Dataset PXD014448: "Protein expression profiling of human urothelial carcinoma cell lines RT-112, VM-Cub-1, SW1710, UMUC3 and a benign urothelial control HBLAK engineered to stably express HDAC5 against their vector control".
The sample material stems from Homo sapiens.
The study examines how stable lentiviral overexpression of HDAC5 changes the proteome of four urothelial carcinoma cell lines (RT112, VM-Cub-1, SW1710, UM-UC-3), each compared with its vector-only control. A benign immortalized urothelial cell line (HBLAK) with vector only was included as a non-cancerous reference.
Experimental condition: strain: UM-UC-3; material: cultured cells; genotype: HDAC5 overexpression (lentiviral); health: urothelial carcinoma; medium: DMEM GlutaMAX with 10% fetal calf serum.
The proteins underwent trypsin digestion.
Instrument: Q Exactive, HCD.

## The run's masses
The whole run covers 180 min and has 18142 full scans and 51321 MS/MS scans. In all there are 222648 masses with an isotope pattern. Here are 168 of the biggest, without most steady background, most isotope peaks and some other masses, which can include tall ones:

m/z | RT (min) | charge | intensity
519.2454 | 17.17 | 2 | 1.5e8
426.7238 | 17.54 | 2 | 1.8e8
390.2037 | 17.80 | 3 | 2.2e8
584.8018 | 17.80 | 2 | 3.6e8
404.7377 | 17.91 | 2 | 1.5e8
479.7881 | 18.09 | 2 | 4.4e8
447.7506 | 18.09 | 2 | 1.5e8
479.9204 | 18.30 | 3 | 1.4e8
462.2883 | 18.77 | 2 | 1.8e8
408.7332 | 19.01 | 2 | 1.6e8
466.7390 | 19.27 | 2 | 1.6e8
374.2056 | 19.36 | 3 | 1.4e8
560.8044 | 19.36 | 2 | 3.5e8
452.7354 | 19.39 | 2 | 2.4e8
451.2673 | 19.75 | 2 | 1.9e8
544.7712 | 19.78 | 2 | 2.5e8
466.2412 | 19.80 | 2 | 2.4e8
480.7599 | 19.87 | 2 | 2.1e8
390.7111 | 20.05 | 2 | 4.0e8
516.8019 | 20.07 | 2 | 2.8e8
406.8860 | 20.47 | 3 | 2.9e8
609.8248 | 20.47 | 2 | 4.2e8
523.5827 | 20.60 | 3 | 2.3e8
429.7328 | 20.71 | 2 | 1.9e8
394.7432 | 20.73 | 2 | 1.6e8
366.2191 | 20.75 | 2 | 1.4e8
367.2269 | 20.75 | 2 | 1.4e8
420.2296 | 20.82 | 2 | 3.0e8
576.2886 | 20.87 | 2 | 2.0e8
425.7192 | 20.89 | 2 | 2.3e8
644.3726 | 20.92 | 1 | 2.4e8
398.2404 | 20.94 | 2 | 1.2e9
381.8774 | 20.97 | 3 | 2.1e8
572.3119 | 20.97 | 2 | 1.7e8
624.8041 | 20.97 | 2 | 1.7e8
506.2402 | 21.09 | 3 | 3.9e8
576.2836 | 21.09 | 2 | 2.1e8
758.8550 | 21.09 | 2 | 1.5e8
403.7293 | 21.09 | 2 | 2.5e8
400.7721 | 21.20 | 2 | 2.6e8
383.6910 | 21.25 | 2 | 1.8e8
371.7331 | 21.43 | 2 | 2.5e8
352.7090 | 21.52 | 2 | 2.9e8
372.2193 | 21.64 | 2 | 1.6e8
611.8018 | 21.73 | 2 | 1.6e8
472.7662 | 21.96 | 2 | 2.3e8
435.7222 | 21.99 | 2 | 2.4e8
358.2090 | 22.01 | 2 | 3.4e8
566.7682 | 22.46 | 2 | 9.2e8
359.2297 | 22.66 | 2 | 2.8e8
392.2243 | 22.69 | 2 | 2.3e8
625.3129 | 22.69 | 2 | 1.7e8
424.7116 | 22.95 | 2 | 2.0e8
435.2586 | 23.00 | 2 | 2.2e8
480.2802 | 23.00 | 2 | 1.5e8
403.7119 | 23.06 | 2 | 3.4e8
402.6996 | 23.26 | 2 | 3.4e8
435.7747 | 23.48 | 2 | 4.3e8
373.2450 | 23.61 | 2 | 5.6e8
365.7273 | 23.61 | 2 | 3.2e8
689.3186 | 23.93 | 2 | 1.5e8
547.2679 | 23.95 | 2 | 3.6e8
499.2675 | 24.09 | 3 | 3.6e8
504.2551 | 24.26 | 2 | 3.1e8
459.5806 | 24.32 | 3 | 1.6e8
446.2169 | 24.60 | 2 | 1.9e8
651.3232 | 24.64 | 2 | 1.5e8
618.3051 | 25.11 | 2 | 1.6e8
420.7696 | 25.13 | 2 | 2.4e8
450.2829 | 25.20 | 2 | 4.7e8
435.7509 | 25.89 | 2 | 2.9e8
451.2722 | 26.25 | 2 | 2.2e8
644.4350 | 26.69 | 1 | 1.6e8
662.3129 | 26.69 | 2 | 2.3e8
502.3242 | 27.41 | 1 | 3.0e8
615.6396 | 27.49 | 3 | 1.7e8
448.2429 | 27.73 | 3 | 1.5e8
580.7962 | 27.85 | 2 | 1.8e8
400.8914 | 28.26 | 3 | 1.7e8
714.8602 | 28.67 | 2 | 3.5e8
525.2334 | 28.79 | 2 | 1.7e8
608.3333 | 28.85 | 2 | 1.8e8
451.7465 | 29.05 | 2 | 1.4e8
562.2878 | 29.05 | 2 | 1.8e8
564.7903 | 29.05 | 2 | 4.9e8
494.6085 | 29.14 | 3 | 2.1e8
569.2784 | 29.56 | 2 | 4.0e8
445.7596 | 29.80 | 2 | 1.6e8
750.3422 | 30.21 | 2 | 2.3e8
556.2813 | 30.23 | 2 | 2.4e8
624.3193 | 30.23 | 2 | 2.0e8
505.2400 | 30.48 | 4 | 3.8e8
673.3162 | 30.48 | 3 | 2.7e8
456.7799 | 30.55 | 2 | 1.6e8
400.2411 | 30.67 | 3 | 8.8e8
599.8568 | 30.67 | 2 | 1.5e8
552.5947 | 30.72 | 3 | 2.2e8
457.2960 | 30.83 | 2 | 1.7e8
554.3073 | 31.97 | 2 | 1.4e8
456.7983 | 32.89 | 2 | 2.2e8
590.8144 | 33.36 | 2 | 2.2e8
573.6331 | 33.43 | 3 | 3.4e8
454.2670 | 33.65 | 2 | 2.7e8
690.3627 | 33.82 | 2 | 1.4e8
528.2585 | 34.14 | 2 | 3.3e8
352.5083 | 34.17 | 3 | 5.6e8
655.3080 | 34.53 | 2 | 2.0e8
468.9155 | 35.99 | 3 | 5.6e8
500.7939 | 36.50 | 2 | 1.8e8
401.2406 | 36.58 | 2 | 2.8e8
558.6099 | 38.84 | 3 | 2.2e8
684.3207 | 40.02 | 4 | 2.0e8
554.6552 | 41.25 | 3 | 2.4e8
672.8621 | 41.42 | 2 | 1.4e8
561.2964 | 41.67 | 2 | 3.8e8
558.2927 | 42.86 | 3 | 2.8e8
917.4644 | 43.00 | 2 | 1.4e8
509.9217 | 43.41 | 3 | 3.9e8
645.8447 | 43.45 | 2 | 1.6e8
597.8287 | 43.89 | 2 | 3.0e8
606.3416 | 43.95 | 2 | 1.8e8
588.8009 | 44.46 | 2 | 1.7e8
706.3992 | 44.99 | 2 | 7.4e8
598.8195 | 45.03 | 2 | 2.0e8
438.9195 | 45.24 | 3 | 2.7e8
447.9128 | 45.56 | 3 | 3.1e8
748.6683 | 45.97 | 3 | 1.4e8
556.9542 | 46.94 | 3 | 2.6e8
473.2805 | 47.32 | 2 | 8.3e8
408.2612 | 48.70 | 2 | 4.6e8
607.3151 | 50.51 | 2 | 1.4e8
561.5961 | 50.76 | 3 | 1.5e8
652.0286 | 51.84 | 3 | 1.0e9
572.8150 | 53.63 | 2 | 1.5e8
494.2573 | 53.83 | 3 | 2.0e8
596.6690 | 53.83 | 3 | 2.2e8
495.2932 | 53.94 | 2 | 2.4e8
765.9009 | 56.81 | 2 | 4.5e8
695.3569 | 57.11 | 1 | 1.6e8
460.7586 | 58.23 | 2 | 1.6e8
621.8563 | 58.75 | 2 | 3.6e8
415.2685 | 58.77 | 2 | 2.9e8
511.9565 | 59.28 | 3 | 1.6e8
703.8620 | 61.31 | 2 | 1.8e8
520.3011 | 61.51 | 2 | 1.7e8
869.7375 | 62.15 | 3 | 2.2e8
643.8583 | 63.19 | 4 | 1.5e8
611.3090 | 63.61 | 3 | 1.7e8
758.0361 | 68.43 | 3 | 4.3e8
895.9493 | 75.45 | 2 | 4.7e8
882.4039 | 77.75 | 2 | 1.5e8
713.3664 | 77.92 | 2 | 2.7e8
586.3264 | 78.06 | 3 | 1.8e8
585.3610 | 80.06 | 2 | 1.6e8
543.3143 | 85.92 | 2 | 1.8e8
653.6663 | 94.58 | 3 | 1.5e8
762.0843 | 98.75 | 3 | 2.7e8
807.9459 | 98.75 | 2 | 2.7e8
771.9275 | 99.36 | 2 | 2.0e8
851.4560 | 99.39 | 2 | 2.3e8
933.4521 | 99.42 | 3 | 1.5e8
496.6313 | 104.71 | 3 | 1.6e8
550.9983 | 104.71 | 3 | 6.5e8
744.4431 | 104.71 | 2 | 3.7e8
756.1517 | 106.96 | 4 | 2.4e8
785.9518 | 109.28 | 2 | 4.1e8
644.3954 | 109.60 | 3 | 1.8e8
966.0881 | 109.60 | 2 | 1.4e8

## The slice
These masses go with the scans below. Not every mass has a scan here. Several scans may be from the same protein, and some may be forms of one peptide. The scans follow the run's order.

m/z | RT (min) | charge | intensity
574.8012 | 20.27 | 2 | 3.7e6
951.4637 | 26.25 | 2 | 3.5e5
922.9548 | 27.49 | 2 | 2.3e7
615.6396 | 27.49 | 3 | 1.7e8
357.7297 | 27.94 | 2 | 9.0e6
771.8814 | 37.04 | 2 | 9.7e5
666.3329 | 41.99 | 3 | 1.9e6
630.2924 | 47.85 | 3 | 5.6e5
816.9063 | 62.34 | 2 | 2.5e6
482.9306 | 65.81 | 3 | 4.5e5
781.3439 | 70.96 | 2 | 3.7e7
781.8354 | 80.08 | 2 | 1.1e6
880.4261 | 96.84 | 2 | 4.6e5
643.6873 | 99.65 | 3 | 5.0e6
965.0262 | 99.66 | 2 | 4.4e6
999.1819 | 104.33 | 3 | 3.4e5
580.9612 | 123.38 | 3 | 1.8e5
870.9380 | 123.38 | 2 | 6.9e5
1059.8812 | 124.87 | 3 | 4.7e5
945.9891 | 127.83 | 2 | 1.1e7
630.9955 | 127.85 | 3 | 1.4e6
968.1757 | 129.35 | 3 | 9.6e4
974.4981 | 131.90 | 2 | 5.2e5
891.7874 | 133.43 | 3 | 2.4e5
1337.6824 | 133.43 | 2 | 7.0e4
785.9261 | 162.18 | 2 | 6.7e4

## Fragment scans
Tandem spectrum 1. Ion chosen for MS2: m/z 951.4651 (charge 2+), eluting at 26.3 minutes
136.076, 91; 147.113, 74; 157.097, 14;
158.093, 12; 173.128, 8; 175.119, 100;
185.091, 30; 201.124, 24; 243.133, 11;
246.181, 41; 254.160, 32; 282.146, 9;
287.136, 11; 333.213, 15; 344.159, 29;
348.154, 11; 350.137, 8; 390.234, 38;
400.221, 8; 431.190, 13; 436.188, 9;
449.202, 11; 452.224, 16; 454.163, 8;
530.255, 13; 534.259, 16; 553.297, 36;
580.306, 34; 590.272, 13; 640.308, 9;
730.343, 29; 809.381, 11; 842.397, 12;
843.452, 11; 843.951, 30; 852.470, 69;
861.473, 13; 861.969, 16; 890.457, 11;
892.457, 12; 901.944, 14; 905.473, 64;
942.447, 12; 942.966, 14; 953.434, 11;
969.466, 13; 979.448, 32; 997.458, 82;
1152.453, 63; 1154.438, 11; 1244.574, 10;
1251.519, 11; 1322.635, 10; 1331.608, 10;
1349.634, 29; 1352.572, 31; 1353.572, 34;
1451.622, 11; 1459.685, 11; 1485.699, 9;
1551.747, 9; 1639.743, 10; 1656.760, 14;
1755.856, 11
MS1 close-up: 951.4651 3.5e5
Matched peaks: 147.11 (y1); 246.18 (y2); 333.21 (y3); 390.23 (y4); 553.30 (y5); 905.47 (y9); 1459.69 (y14); 730.34 (y14++); 201.12 (b2); 809.38 (b7); 997.46 (b9); 1349.63 (b13); 1656.76 (b16); 842.40 (y16-H2O++); 979.45 (b9-H2O); 173.13 (a2); 969.47 (a9); 157.10 (int(PS-CO)); 185.09 (int(PS)); 243.13 (int(LE)); 282.15 (int(PPS)); 136.08 (imm(Y))
Proposed peptides: {"LSLEGDH(+57.02)STPPSAYGSVK": "70%"}

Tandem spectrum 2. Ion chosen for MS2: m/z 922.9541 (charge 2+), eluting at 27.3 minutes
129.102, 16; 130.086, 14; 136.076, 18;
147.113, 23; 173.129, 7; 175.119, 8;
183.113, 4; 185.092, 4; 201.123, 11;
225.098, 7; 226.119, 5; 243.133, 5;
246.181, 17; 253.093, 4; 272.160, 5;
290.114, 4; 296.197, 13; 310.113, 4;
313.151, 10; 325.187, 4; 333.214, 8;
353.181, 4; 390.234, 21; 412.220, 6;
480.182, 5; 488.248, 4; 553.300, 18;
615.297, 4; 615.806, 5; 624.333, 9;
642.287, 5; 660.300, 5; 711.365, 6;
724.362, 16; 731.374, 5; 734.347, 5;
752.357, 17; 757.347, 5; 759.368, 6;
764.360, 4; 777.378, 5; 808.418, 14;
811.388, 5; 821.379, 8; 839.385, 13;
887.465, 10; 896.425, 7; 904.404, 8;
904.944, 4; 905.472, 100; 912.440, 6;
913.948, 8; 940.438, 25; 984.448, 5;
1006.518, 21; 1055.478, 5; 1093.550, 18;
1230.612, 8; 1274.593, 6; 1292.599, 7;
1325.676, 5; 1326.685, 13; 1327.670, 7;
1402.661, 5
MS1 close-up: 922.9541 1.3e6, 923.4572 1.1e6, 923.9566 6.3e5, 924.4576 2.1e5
Matched peaks: 147.11 (y1); 246.18 (y2); 333.21 (y3); 390.23 (y4); 553.30 (y5); 624.33 (y6); 711.37 (y7); 808.42 (y8); 905.47 (y9); 1006.52 (y10); 1093.55 (y11); 1230.61 (y12); 615.81 (y12++); 1402.66 (y14); 201.12 (b2); 615.30 (b6); 752.36 (b7); 839.39 (b8); 940.44 (b9); 1292.60 (b13); 129.10 (y1-H2O); 130.09 (y1-NH3); 887.47 (y9-H2O); 757.35 (y15-H2O++); 183.11 (b2-H2O); 296.20 (b3-H2O); 734.35 (b7-H2O); 821.38 (b8-H2O); 1274.59 (b13-H2O); 173.13 (a2); 724.36 (a7); 811.39 (a8); 912.44 (a9); 913.95 (precursor-H2O++); 185.09 (int(PS)); 225.10 (int(HS)); 243.13 (int(LE)); 253.09 (int(DH)); 310.11 (int(GDH)); 353.18 (int(PPSA)); 136.08 (imm(Y))
Proposed peptides: {"LSLEGDHSTPPSAYGSVK": "99%"}

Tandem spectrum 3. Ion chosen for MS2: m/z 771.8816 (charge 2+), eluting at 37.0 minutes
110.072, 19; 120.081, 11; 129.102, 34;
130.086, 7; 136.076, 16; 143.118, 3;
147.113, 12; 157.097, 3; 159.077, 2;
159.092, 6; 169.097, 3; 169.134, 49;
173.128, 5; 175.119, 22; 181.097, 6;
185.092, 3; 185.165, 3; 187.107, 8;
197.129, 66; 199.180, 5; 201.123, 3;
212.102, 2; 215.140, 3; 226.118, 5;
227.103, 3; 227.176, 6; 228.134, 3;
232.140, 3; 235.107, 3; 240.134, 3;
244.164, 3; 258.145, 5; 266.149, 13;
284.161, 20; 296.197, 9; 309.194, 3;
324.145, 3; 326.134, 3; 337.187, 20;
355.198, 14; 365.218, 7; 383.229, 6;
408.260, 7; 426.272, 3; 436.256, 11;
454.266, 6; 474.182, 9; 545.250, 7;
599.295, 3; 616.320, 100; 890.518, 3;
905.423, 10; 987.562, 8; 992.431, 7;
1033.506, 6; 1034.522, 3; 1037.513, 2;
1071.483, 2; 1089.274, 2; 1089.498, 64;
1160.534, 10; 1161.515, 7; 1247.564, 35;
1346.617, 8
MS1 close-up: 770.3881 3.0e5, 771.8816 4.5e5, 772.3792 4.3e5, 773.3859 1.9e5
Matched peaks: 175.12 (y1); 232.14 (y2); 616.32 (y5); 1089.50 (y10); 545.25 (y10++); 1160.53 (y11); 1247.56 (y12); 197.13 (b2); 296.20 (b3); 383.23 (b4); 454.27 (b5); 599.30 (y5-NH3); 1071.48 (y10-H2O); 365.22 (b4-H2O); 436.26 (b5-H2O); 169.13 (a2); 426.27 (a5); 157.10 (int(PS-CO)); 159.08 (int(SA)); 169.10 (int(AP)); 185.09 (int(PS)); 187.11 (int(VS)); 240.13 (int(VSA-H2O)); 258.15 (int(VSA)); 266.15 (int(PVS-H2O)); 284.16 (int(PVS)); 355.20 (int(PVSA)); 474.18 (int(PSSSD)); 159.09 (imm(W))
Proposed peptides: {"VPVSAPSSSDPWTGR": "99%"}

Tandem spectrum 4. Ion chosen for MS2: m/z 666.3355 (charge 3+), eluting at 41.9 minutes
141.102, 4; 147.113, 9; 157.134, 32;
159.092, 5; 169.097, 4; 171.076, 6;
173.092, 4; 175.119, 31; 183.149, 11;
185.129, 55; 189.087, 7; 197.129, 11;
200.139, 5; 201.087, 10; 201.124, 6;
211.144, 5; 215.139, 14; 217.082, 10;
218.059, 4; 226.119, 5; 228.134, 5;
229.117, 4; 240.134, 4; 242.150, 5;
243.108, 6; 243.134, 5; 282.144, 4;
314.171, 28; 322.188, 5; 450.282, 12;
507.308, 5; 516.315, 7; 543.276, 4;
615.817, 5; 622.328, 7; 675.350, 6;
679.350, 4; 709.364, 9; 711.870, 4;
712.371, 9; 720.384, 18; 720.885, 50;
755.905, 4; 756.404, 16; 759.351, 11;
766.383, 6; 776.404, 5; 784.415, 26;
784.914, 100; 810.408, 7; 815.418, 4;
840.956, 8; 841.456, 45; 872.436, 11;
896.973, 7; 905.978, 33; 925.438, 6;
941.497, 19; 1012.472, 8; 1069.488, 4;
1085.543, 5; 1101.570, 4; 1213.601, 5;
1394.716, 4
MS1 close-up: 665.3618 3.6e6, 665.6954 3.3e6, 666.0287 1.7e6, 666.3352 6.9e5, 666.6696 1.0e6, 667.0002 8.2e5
Matched peaks: 147.11 (y1); 450.28 (y3); 622.33 (y5); 709.36 (y6); 810.41 (y7); 925.44 (y8); 1012.47 (y9); 217.08 (b2); 759.35 (b6); 872.44 (b7); 189.09 (a2)
Proposed peptides: {"TDLEK(+57.02)DIISDTSGDFRK": "25%", "(+57.02)-TDLEKDIISDTSGDFRK": "5%"}
The site of the modification is ambiguous.

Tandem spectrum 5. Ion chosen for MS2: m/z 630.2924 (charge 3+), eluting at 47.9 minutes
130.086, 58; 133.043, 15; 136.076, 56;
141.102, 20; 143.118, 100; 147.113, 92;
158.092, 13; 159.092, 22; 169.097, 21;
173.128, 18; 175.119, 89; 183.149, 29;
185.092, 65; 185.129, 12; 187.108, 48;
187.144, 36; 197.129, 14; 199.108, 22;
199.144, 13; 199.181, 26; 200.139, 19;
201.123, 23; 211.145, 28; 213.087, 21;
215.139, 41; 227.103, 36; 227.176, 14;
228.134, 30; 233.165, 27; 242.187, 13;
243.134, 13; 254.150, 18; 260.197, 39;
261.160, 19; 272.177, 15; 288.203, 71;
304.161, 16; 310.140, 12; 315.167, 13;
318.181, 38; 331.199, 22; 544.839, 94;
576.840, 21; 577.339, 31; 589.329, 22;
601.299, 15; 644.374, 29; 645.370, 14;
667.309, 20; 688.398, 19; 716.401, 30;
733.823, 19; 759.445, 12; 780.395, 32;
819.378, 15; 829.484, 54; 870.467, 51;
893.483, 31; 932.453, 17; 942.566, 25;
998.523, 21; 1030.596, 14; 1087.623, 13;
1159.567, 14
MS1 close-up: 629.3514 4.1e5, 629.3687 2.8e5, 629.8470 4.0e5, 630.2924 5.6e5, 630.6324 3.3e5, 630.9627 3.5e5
Matched peaks: 175.12 (y1); 589.33 (y5); 688.40 (y6); 733.82 (y12++); 213.09 (b2); 310.14 (b3); 158.09 (y1-NH3); 185.09 (a2); 133.04 (imm(C(cam)))
Proposed peptides: {"DPPLFC(+57.02)SC(+57.02)SHVTVVDR": "90%"}

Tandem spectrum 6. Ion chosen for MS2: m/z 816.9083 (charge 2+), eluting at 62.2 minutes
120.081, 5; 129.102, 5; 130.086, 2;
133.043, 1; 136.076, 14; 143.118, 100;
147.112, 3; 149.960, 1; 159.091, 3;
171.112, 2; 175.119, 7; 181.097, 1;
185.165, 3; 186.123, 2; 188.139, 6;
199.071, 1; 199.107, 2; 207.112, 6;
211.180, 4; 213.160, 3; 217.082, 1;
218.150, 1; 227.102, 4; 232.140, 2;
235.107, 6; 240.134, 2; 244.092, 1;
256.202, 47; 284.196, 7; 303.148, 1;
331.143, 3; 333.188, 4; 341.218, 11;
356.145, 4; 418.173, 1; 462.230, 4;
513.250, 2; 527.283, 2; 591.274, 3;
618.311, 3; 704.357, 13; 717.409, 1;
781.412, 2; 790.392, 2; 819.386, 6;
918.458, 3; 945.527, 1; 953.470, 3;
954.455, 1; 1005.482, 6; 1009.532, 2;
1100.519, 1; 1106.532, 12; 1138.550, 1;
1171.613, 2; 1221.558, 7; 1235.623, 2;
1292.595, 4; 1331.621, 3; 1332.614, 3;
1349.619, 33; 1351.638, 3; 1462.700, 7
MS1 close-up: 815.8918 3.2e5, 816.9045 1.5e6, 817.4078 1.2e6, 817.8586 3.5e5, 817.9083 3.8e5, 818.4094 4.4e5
Matched peaks: 175.12 (y1); 232.14 (y2); 333.19 (y3); 462.23 (y4); 591.27 (y5); 704.36 (y6); 819.39 (y7); 918.46 (y8); 1005.48 (y9); 1106.53 (y10); 1221.56 (y11); 1292.60 (y12); 1349.62 (y13); 1462.70 (y14); 171.11 (b1); 284.20 (b2); 341.22 (b3); 527.28 (b5); 143.12 (a1); 256.20 (a2); 199.07 (int(DT-H2O)); 217.08 (int(DT)); 244.09 (int(GAD))
Proposed peptides: {"(+57.02)-ILGADTSVDLEETGR": "85%"}

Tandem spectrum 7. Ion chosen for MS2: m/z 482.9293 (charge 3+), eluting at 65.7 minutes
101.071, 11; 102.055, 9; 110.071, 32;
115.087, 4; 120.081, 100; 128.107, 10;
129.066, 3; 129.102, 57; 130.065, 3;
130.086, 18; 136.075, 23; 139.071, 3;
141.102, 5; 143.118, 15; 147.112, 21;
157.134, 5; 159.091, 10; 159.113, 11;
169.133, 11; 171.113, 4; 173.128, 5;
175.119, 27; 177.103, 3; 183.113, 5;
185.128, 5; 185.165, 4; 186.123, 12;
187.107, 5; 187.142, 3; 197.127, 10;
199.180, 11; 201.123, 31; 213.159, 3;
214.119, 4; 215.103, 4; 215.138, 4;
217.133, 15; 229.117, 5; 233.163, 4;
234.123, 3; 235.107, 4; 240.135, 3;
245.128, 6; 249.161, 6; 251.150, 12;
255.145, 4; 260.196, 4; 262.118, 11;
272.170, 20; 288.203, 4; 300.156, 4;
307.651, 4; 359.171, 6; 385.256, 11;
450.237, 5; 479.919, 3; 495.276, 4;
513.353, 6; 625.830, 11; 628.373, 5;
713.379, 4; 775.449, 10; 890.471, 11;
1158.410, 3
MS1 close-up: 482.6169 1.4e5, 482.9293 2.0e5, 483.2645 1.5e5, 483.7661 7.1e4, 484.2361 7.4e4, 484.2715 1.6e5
Matched peaks: 175.12 (y1); 272.17 (y2); 385.26 (y3); 513.35 (y4); 628.37 (y5); 775.45 (y6); 890.47 (y7); 495.28 (y8++); 625.83 (y10++); 197.13 (b2); 255.15 (y2-NH3); 169.13 (a2); 359.17 (int(PFN)); 120.08 (imm(F))
Proposed peptides: {"VPFNVDFDKLPR": "99%"}

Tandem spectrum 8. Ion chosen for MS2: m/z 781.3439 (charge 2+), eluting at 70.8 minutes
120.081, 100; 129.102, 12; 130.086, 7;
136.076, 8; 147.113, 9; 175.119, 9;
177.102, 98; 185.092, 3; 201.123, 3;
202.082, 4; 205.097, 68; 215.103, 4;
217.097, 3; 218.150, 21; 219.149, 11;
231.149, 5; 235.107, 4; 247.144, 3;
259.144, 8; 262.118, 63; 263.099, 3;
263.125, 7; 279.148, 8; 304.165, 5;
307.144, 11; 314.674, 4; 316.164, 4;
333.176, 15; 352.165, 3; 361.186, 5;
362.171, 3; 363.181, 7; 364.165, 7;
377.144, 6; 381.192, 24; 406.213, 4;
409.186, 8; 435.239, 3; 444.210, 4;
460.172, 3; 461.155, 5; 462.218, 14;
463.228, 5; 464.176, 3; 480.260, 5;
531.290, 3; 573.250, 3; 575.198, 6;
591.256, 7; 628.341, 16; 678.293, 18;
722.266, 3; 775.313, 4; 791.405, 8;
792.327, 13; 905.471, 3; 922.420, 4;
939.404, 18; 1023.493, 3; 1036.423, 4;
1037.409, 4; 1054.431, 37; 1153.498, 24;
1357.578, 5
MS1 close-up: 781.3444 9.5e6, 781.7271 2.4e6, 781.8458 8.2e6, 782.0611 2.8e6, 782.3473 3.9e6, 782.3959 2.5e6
Matched peaks: 147.11 (y1); 218.15 (y2); 333.18 (y3); 462.22 (y4); 591.26 (y5); 678.29 (y6); 939.40 (y8); 1054.43 (y9); 1153.50 (y10); 1357.58 (y12); 205.10 (b2); 262.12 (b3); 409.19 (b4); 129.10 (y1-H2O); 130.09 (y1-NH3); 201.12 (y2-NH3); 444.21 (y4-H2O); 573.25 (y5-H2O); 775.31 (y7-NH3); 1036.42 (y9-H2O); 1037.41 (y9-NH3); 177.10 (a2); 381.19 (a4); 202.08 (int(NS)); 215.10 (int(VD)); 219.15 (int(FV-CO)); 247.14 (int(FV)); 304.17 (int(GFV)); 352.17 (int(FGF)); 362.17 (int(FVD)); 377.14 (int(DFN)); 464.18 (int(DFNS)); 120.08 (imm(F))
Proposed peptides: {"GFGFVDFNSEEDAK": "99%"}

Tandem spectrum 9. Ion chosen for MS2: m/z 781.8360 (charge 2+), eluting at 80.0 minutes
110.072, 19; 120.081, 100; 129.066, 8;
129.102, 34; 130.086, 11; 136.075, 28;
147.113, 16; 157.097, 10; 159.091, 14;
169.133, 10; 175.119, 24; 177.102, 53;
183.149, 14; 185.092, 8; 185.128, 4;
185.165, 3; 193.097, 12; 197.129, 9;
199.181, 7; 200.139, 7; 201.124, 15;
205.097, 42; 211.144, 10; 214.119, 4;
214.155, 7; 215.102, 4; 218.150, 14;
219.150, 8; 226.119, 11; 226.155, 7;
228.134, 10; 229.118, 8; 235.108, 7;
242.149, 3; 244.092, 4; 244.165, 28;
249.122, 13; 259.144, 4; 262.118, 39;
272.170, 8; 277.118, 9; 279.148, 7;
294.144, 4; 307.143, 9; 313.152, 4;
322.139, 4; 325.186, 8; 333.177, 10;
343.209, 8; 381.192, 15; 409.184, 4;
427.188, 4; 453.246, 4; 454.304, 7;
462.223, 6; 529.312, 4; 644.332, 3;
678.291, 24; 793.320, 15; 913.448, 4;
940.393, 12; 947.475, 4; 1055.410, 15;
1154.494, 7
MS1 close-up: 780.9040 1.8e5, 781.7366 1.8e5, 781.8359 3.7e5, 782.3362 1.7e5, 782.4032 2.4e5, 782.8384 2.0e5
Against scan 8, this peptide measures about 0.98 Da heavier. Recurring here: that scan's b2, b3, b4, y1, y2, y3, y4 and y6. Moved by the same mass: that scan's y8 to 940.39, y9 to 1055.41, y10 to 1154.49.
Matched peaks: 147.11 (y1); 218.15 (y2); 333.18 (y3); 462.22 (y4); 678.29 (y6); 793.32 (y7); 940.39 (y8); 1055.41 (y9); 1154.49 (y10); 205.10 (b2); 262.12 (b3); 409.18 (b4); 129.10 (y1-H2O); 130.09 (y1-NH3); 200.14 (y2-H2O); 201.12 (y2-NH3); 177.10 (a2); 381.19 (a4); 215.10 (int(VD)); 120.08 (imm(F))
Proposed peptides: {"GFGFVDFN(+0.98)SEEDAK": "99%"}

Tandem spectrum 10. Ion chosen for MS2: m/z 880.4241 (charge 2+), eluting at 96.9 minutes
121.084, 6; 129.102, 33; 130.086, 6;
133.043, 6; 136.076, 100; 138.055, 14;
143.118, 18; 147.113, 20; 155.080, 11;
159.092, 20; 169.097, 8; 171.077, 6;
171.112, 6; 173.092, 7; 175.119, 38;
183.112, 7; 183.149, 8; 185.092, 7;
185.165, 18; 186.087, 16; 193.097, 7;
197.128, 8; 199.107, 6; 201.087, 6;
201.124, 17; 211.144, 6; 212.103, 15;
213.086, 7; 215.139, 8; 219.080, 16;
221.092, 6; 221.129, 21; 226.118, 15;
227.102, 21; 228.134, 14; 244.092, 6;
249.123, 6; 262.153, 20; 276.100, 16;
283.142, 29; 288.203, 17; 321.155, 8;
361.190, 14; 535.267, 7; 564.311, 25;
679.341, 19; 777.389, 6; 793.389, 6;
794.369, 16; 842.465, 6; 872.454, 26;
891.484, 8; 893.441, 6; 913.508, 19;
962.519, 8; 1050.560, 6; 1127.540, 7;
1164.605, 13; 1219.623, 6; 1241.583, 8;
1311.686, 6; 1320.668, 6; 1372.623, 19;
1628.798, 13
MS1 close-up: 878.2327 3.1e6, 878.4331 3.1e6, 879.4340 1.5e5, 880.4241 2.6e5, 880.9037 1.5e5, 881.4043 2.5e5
Matched peaks: 175.12 (y1); 262.15 (y2); 535.27 (y4); 777.39 (y6); 171.11 (b2); 228.13 (b3); 872.45 (y7-H2O); 1320.67 (b13-H2O); 143.12 (a2); 133.04 (imm(C(cam)))
Proposed peptides: {"GLGTD(-18.01)EDSLIEIIC(+57.02)SR": "10%", "GLGTDED(-18.01)SLIEIIC(+57.02)SR": "10%", "GLGTDEDS(-18.01)LIEIIC(+57.02)SR": "5%", "GLGTDE(-18.01)DSLIEIIC(+57.02)SR": "5%"}
The site of the modification is ambiguous.

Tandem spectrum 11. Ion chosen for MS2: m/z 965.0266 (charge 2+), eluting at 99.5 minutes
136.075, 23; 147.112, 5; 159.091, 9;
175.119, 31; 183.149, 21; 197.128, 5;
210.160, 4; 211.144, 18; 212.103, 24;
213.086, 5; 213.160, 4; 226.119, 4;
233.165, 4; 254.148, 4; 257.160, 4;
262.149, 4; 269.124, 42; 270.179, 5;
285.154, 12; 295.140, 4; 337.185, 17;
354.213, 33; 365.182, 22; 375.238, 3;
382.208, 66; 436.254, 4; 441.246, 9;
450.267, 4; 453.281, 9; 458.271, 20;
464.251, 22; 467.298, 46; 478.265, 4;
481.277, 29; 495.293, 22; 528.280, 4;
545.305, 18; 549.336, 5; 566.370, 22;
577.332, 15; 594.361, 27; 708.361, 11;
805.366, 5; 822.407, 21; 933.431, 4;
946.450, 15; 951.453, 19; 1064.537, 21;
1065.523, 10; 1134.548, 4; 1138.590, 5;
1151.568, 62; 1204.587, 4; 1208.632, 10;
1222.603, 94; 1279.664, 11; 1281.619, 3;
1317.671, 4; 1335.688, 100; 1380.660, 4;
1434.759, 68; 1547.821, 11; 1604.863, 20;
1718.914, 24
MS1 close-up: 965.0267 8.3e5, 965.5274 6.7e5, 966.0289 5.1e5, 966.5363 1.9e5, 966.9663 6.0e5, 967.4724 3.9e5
Matched peaks: 175.12 (y1); 262.15 (y2); 458.27 (y4); 545.31 (y5); 708.36 (y6); 822.41 (y7); 951.45 (y8); 1064.54 (y9); 1151.57 (y10); 1222.60 (y11); 1335.69 (y12); 1434.76 (y13); 1604.86 (y15); 1718.91 (y16); 211.14 (b2); 382.21 (b4); 495.29 (b5); 594.36 (b6); 441.25 (y4-NH3); 528.28 (y5-NH3); 1134.55 (y10-NH3); 1204.59 (y11-H2O); 1317.67 (y12-H2O); 365.18 (b4-NH3); 478.27 (b5-NH3); 577.33 (b6-NH3); 183.15 (a2); 354.21 (a4); 467.30 (a5); 566.37 (a6); 197.13 (int(PV)); 212.10 (int(PN)); 213.16 (int(LV)); 269.12 (int(PNG)); 270.18 (int(GLV)); 285.15 (int(NGL)); 481.28 (int(PNGLV)); 136.08 (imm(Y))
Proposed peptides: {"LPNGLVIASLENYSPVSR": "99%"}

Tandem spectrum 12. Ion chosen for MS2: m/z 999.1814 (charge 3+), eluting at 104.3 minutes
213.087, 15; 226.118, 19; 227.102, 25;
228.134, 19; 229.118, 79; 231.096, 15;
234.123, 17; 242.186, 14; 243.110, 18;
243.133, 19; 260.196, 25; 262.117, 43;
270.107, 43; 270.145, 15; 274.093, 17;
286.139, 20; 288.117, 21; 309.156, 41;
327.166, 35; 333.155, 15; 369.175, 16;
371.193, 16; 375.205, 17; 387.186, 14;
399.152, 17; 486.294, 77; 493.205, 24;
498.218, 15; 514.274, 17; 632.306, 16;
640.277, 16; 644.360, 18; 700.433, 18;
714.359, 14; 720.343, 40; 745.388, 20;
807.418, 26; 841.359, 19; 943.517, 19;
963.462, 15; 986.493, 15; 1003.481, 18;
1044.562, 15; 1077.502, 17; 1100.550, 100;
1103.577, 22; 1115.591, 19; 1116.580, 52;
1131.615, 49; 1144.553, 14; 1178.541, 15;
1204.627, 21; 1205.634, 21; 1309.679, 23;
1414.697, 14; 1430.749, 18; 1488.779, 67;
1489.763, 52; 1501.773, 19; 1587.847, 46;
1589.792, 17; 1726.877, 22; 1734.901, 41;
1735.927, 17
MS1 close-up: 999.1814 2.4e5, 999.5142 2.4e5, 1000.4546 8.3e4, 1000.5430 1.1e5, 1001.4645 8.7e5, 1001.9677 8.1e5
Matched peaks: 260.20 (y2); 486.29 (y4); 644.36 (y6); 1205.63 (y10); 1489.76 (y13); 745.39 (y13++); 1735.93 (y15); 229.12 (b2); 286.14 (b3); 387.19 (b4); 242.19 (y2-H2O); 369.18 (b4-H2O); 498.22 (b5-H2O); 270.11 (int(EGT-H2O)); 288.12 (int(EGT)); 333.16 (int(AFN)); 371.19 (int(PTTA)); 375.21 (int(FNL)); 632.31 (int(PTTAFN))
Proposed peptides: {"VEGTEPTTAFNLFVGNLNFNK(+58.01)SAPELK": "35%"}

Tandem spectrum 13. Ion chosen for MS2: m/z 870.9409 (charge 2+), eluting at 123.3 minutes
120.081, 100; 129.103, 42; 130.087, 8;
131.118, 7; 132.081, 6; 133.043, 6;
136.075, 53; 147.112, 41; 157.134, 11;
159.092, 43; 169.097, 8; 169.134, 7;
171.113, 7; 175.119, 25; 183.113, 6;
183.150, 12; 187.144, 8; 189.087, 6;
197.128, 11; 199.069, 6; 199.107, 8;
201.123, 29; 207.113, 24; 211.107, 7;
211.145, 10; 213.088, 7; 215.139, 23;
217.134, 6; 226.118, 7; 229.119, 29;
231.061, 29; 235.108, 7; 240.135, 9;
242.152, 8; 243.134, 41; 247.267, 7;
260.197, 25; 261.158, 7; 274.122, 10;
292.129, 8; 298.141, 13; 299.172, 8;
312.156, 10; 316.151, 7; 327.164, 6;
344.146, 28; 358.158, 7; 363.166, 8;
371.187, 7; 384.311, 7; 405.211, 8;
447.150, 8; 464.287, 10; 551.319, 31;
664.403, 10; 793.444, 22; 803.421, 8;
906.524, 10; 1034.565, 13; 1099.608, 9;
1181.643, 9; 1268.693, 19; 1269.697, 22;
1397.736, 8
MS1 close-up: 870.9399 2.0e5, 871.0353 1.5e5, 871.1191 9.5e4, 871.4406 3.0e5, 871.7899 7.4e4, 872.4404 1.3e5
Matched peaks: 147.11 (y1); 260.20 (y2); 464.29 (y4); 551.32 (y5); 664.40 (y6); 793.44 (y7); 906.52 (y8); 1181.64 (y10); 1268.69 (y11); 1397.74 (y12); 231.06 (b2); 344.15 (b3); 129.10 (y1-H2O); 130.09 (y1-NH3); 316.15 (a3); 292.13 (int(SGF)); 363.17 (int(SFQ)); 405.21 (int(ISGF)); 120.08 (imm(F)); 1269.70 (y11 isotope)
Proposed peptides: {"DDLESFQLEISGFLK": "99%"}

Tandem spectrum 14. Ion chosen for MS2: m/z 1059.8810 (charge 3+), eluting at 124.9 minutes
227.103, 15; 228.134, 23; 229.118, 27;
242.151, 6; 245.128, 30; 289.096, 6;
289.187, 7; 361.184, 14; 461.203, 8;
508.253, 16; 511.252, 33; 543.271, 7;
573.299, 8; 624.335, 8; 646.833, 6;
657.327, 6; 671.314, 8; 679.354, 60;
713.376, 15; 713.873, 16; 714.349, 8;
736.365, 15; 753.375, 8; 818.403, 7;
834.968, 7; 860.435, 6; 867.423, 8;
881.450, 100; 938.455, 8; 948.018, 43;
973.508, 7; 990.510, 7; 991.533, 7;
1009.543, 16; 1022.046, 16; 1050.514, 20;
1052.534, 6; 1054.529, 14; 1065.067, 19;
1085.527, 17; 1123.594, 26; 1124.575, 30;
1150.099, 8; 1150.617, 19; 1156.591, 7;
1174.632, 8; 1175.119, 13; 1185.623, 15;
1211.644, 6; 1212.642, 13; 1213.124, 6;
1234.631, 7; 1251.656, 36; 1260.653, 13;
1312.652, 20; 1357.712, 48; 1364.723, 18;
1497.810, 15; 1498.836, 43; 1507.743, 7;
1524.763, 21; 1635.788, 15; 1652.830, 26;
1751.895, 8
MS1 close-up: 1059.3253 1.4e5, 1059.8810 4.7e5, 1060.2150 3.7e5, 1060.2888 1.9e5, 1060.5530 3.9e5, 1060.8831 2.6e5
Matched peaks: 361.18 (y3); 508.25 (y4); 671.31 (y5); 881.45 (y7); 1009.54 (y8); 1123.59 (y9); 1251.66 (y10); 1364.72 (y11); 1524.76 (y12); 1652.83 (y13); 1751.90 (y14); 229.12 (b2); 657.33 (b12++); 713.87 (b13++); 991.53 (y8-H2O); 1234.63 (y10-NH3); 1507.74 (y12-NH3); 1635.79 (y13-NH3); 818.40 (y13-NH3++); 511.25 (b5-H2O); 624.34 (b6-H2O); 753.38 (b7-H2O); 867.42 (b8-H2O); 938.46 (b9-H2O); 1085.53 (b10-H2O); 543.27 (b10-H2O++); 228.13 (int(VQ)); 242.15 (int(IQ)); 289.10 (int(QC(+57.02)))
Proposed peptides: {"EVKGDLENAFLN(-17.03)LVQC(+57.02)IQNKPLYFADR": "70%"}

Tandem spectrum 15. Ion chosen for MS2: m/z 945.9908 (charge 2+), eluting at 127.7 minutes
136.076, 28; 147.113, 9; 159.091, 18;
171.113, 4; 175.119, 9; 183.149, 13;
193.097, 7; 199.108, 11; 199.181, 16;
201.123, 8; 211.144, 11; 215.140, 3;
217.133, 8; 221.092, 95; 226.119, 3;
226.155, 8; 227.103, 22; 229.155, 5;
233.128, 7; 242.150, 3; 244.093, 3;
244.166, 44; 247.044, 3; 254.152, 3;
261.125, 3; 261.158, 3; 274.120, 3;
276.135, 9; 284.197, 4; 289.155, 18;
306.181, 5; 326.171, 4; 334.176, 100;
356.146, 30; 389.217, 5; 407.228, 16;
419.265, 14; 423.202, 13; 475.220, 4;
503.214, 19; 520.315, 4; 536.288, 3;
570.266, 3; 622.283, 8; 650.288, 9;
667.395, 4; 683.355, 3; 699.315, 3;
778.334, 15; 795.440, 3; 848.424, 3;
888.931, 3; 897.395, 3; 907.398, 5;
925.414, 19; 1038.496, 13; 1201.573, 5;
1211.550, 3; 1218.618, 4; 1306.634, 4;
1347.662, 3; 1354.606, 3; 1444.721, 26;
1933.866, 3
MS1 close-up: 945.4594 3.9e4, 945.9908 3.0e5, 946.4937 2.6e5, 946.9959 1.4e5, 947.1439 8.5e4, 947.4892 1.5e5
Matched peaks: 147.11 (y1); 244.17 (y2); 407.23 (y3); 520.32 (y4); 795.44 (y6); 1218.62 (y9); 1347.66 (y10); 1444.72 (y11); 221.09 (b2); 334.18 (b3); 226.16 (y2-H2O); 389.22 (y3-H2O); 193.10 (a2); 306.18 (a3); 171.11 (int(GL)); 183.15 (int(IP-CO)); 199.11 (int(PE-CO)); 211.14 (int(IP)); 227.10 (int(PE)); 233.13 (int(YP-CO)); 261.13 (int(YP)); 261.16 (int(FL)); 276.14 (int(FQ)); 284.20 (int(GLI)); 356.15 (int(PEE)); 423.20 (int(FFQ)); 503.21 (int(PEEF)); 536.29 (int(FQFL)); 136.08 (imm(Y))
Proposed peptides: {"YGLIPEEFFQFLYPK": "99%"}

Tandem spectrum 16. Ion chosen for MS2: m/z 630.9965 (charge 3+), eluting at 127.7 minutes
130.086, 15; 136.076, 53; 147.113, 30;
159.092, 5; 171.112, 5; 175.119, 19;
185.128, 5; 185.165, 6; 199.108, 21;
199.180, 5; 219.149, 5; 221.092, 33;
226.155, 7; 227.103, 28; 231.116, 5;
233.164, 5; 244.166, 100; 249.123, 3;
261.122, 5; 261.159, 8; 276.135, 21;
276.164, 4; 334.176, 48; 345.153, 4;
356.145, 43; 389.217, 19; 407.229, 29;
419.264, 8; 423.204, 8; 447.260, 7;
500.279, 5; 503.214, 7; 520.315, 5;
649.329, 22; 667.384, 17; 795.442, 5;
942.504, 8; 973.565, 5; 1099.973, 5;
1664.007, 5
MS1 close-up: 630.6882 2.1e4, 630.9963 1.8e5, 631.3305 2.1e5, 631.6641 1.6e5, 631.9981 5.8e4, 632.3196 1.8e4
The same neutral mass as scan 15, at another charge and at about the same time. Shared peaks include that scan's b2, b3, y1, y2, y3, y4 and y6.
Matched peaks: 147.11 (y1); 244.17 (y2); 407.23 (y3); 520.32 (y4); 667.38 (y5); 795.44 (y6); 942.50 (y7); 221.09 (b2); 334.18 (b3); 447.26 (b4); 130.09 (y1-NH3); 226.16 (y2-H2O); 389.22 (y3-H2O); 419.26 (a4); 171.11 (int(GL)); 199.11 (int(PE-CO)); 227.10 (int(PE)); 233.16 (int(FL-CO)); 261.12 (int(YP)); 261.16 (int(FL)); 276.14 (int(FQ)); 356.15 (int(PEE)); 423.20 (int(FFQ)); 503.21 (int(PEEF)); 136.08 (imm(Y))
Proposed peptides: {"YGLIPEEFFQFLYPK": "99%"}

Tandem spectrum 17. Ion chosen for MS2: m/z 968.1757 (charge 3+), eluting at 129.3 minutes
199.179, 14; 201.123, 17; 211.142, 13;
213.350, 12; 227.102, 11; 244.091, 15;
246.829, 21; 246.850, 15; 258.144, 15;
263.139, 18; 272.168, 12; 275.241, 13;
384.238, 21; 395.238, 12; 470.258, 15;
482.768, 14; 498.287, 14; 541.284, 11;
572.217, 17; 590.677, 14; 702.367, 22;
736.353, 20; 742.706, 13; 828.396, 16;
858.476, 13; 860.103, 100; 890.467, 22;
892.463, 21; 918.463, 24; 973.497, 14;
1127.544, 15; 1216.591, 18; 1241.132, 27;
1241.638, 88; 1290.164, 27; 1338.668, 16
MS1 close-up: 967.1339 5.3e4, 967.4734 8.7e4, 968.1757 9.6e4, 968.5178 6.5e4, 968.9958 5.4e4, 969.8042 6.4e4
Matched peaks: 482.77 (y7++); 918.46 (y15++); 1241.13 (y20++); 860.10 (y21+++); 973.50 (y16-H2O++); 1127.54 (y18-NH3++); 199.18 (a2); 1241.64 (y20++ isotope)
Proposed peptides: {"LLPPPIC(+57.02)FQGPFVQVDELMEIFRR picked at isotope +1": "25%", "LLPPPIC(+57.02)FQGPFVQ(+0.98)VDELMEIFRR": "15%", "LLPPPIC(+57.02)FQ(+0.98)GPFVQVDELMEIFRR": "15%"}

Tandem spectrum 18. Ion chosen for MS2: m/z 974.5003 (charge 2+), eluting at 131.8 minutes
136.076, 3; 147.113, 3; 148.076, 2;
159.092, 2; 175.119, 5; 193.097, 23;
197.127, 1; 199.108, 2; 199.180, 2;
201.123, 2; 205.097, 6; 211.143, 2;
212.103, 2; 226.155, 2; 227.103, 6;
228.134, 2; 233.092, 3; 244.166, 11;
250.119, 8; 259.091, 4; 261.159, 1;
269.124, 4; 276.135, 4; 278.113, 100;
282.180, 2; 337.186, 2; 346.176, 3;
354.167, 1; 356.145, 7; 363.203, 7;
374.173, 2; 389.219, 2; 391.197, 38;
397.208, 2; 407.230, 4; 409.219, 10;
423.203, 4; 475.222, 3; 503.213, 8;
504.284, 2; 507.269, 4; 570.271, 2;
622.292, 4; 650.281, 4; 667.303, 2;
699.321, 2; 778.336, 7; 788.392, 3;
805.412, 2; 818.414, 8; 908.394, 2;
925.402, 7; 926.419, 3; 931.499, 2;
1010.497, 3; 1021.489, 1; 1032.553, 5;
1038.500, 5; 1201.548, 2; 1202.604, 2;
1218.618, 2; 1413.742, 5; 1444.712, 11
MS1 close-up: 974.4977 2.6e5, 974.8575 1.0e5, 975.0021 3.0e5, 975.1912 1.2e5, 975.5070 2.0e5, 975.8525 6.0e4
Against scan 16, this peptide measures about 57.02 Da heavier. The peaks in common include scan 16's y1, y2 and y3. Shifted by that mass: that scan's b2 to 278.11, b3 to 391.20, b4 to 504.28.
Matched peaks: 147.11 (y1); 244.17 (y2); 407.23 (y3); 1218.62 (y9); 1444.71 (y11); 278.11 (b2); 391.20 (b3); 504.28 (b4); 226.16 (y2-H2O); 389.22 (y3-H2O); 193.10 (a1); 250.12 (a2); 363.20 (a3); 199.11 (int(PE-CO)); 211.14 (int(IP)); 227.10 (int(PE)); 259.09 (int(EE)); 261.16 (int(FL)); 276.14 (int(FQ)); 356.15 (int(PEE)); 423.20 (int(FFQ)); 503.21 (int(PEEF)); 570.27 (int(FFQF)); 650.28 (int(PEEFF)); 778.34 (int(PEEFFQ)); 136.08 (imm(Y))
Proposed peptides: {"(+57.02)-YGLIPEEFFQFLYPK": "75%"}

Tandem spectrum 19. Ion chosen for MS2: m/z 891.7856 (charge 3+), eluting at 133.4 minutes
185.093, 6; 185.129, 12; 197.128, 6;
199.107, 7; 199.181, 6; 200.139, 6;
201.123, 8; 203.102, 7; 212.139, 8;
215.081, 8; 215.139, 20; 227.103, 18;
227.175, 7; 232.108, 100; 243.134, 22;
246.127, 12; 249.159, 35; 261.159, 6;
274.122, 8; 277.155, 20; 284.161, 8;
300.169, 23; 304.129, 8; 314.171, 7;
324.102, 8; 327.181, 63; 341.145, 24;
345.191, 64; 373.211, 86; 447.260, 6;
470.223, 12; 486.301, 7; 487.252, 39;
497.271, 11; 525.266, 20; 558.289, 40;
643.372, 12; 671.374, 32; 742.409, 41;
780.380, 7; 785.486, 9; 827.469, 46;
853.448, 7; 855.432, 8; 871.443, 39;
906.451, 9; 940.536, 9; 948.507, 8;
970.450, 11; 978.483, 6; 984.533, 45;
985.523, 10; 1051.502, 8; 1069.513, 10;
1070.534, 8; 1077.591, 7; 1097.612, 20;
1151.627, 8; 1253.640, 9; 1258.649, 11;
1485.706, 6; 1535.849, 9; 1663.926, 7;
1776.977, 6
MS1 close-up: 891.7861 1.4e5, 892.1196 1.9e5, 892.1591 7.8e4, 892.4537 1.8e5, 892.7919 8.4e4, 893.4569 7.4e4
Matched peaks: 373.21 (y3); 487.25 (y4); 558.29 (y5); 671.37 (y6); 742.41 (y7); 871.44 (y8); 984.53 (y9); 1097.61 (y10); 277.16 (b2); 855.43 (b7); 970.45 (b8); 1069.51 (b9); 1253.64 (b11); 470.22 (y4-NH3); 327.18 (y6-H2O++); 853.45 (y8-H2O); 1051.50 (b9-H2O); 249.16 (a2); 185.13 (int(LA)); 197.13 (int(LT-H2O)); 199.11 (int(PE-CO)); 199.18 (int(II-CO)); 201.12 (int(SL)); 215.14 (int(LT)); 227.10 (int(PE)); 227.18 (int(II)); 243.13 (int(IE)); 246.13 (int(C(+57.02)I-CO)); 274.12 (int(C(+57.02)I)); 314.17 (int(IEA)); 324.10 (int(YC(+57.02))); 341.15 (int(NPE)); 447.26 (int(VLAY))
Proposed peptides: {"YLTSLNYDVLAYC(+57.02)IIEALANPEK": "99%"}

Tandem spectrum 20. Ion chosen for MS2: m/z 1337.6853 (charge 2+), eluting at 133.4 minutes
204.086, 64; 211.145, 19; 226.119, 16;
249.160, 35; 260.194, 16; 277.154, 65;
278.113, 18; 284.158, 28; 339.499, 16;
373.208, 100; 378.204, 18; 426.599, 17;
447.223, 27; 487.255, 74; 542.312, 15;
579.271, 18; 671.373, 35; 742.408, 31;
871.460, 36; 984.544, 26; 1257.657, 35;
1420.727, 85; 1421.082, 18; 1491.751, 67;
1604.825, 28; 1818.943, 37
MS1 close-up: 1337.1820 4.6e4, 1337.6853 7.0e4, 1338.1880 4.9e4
Matched peaks: 373.21 (y3); 487.26 (y4); 671.37 (y6); 742.41 (y7); 871.46 (y8); 984.54 (y9); 1257.66 (y11); 1420.73 (y12); 1491.75 (y13); 1604.83 (y14); 1818.94 (y16); 277.15 (b2); 378.20 (b3); 447.22 (b4-H2O); 249.16 (a2); 278.11 (int(NY))
Proposed peptides: {"YLTSLNYDVLAYC(+57.02)IIEALANPEK picked at isotope +1": "98%"}

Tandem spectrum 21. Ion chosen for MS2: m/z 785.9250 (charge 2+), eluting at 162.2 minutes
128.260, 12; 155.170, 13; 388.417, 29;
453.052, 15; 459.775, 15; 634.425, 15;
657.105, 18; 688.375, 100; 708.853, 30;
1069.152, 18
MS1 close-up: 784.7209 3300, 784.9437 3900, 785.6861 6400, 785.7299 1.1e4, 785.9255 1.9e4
Matched peaks: 688.38 (y5)
Proposed peptides: {"IHARSMSVERDIR picked at isotope +1": "30%"}

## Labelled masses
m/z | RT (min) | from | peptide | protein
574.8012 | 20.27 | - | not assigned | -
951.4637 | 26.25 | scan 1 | LSLEGDH(+57.02)STPPSAYGSVK (uncertain) | ANXA2 (or a close relative), if the peptide is right
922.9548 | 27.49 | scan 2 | LSLEGDHSTPPSAYGSVK | ANXA2 (or a close relative)
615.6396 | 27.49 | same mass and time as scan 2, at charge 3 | LSLEGDHSTPPSAYGSVK | ANXA2 (or a close relative)
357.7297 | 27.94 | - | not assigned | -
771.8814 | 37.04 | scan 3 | VPVSAPSSSDPWTGR | CBL
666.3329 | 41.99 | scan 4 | TDLEK(+57.02)DIISDTSGDFRK (only a guess) | ANXA2 (or a close relative), if the peptide is right
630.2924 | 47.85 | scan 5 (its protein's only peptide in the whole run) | DPPLFC(+57.02)SC(+57.02)SHVTVVDR | STAMBP (rests on one peptide)
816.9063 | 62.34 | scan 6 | (+57.02)-ILGADTSVDLEETGR | ATP5F1A
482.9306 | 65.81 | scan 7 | VPFNVDFDKLPR | RNF213
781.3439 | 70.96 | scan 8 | GFGFVDFNSEEDAK | NCL
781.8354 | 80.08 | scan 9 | GFGFVDFN(+0.98)SEEDAK | NCL
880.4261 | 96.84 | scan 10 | GLGTD(-18.01)EDSLIEIIC(+57.02)SR (only a guess) | ANXA2 (or a close relative), if the peptide is right
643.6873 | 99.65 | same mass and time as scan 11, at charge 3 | LPNGLVIASLENYSPVSR | UQCRC2
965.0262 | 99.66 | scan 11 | LPNGLVIASLENYSPVSR | UQCRC2
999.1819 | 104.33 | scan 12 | VEGTEPTTAFNLFVGNLNFNK(+58.01)SAPELK (only a guess) | NCL, if the peptide is right
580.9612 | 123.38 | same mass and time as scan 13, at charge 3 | DDLESFQLEISGFLK | FAM98B
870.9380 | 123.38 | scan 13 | DDLESFQLEISGFLK | FAM98B
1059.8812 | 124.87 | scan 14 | EVKGDLENAFLN(-17.03)LVQC(+57.02)IQNKPLYFADR (uncertain) | ANXA2, if the peptide is right
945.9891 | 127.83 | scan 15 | YGLIPEEFFQFLYPK | ATP5PB
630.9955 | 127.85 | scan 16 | YGLIPEEFFQFLYPK | ATP5PB
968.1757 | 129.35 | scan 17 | LLPPPIC(+57.02)FQGPFVQVDELMEIFRR picked at isotope +1 (only a guess) | CSTF3, if the peptide is right
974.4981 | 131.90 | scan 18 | (+57.02)-YGLIPEEFFQFLYPK (uncertain) | ATP5PB, if the peptide is right
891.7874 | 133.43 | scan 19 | YLTSLNYDVLAYC(+57.02)IIEALANPEK | THOC2
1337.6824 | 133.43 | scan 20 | YLTSLNYDVLAYC(+57.02)IIEALANPEK picked at isotope +1 | THOC2
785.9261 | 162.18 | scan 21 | IHARSMSVERDIR picked at isotope +1 (only a guess) | PSMC2, if the peptide is right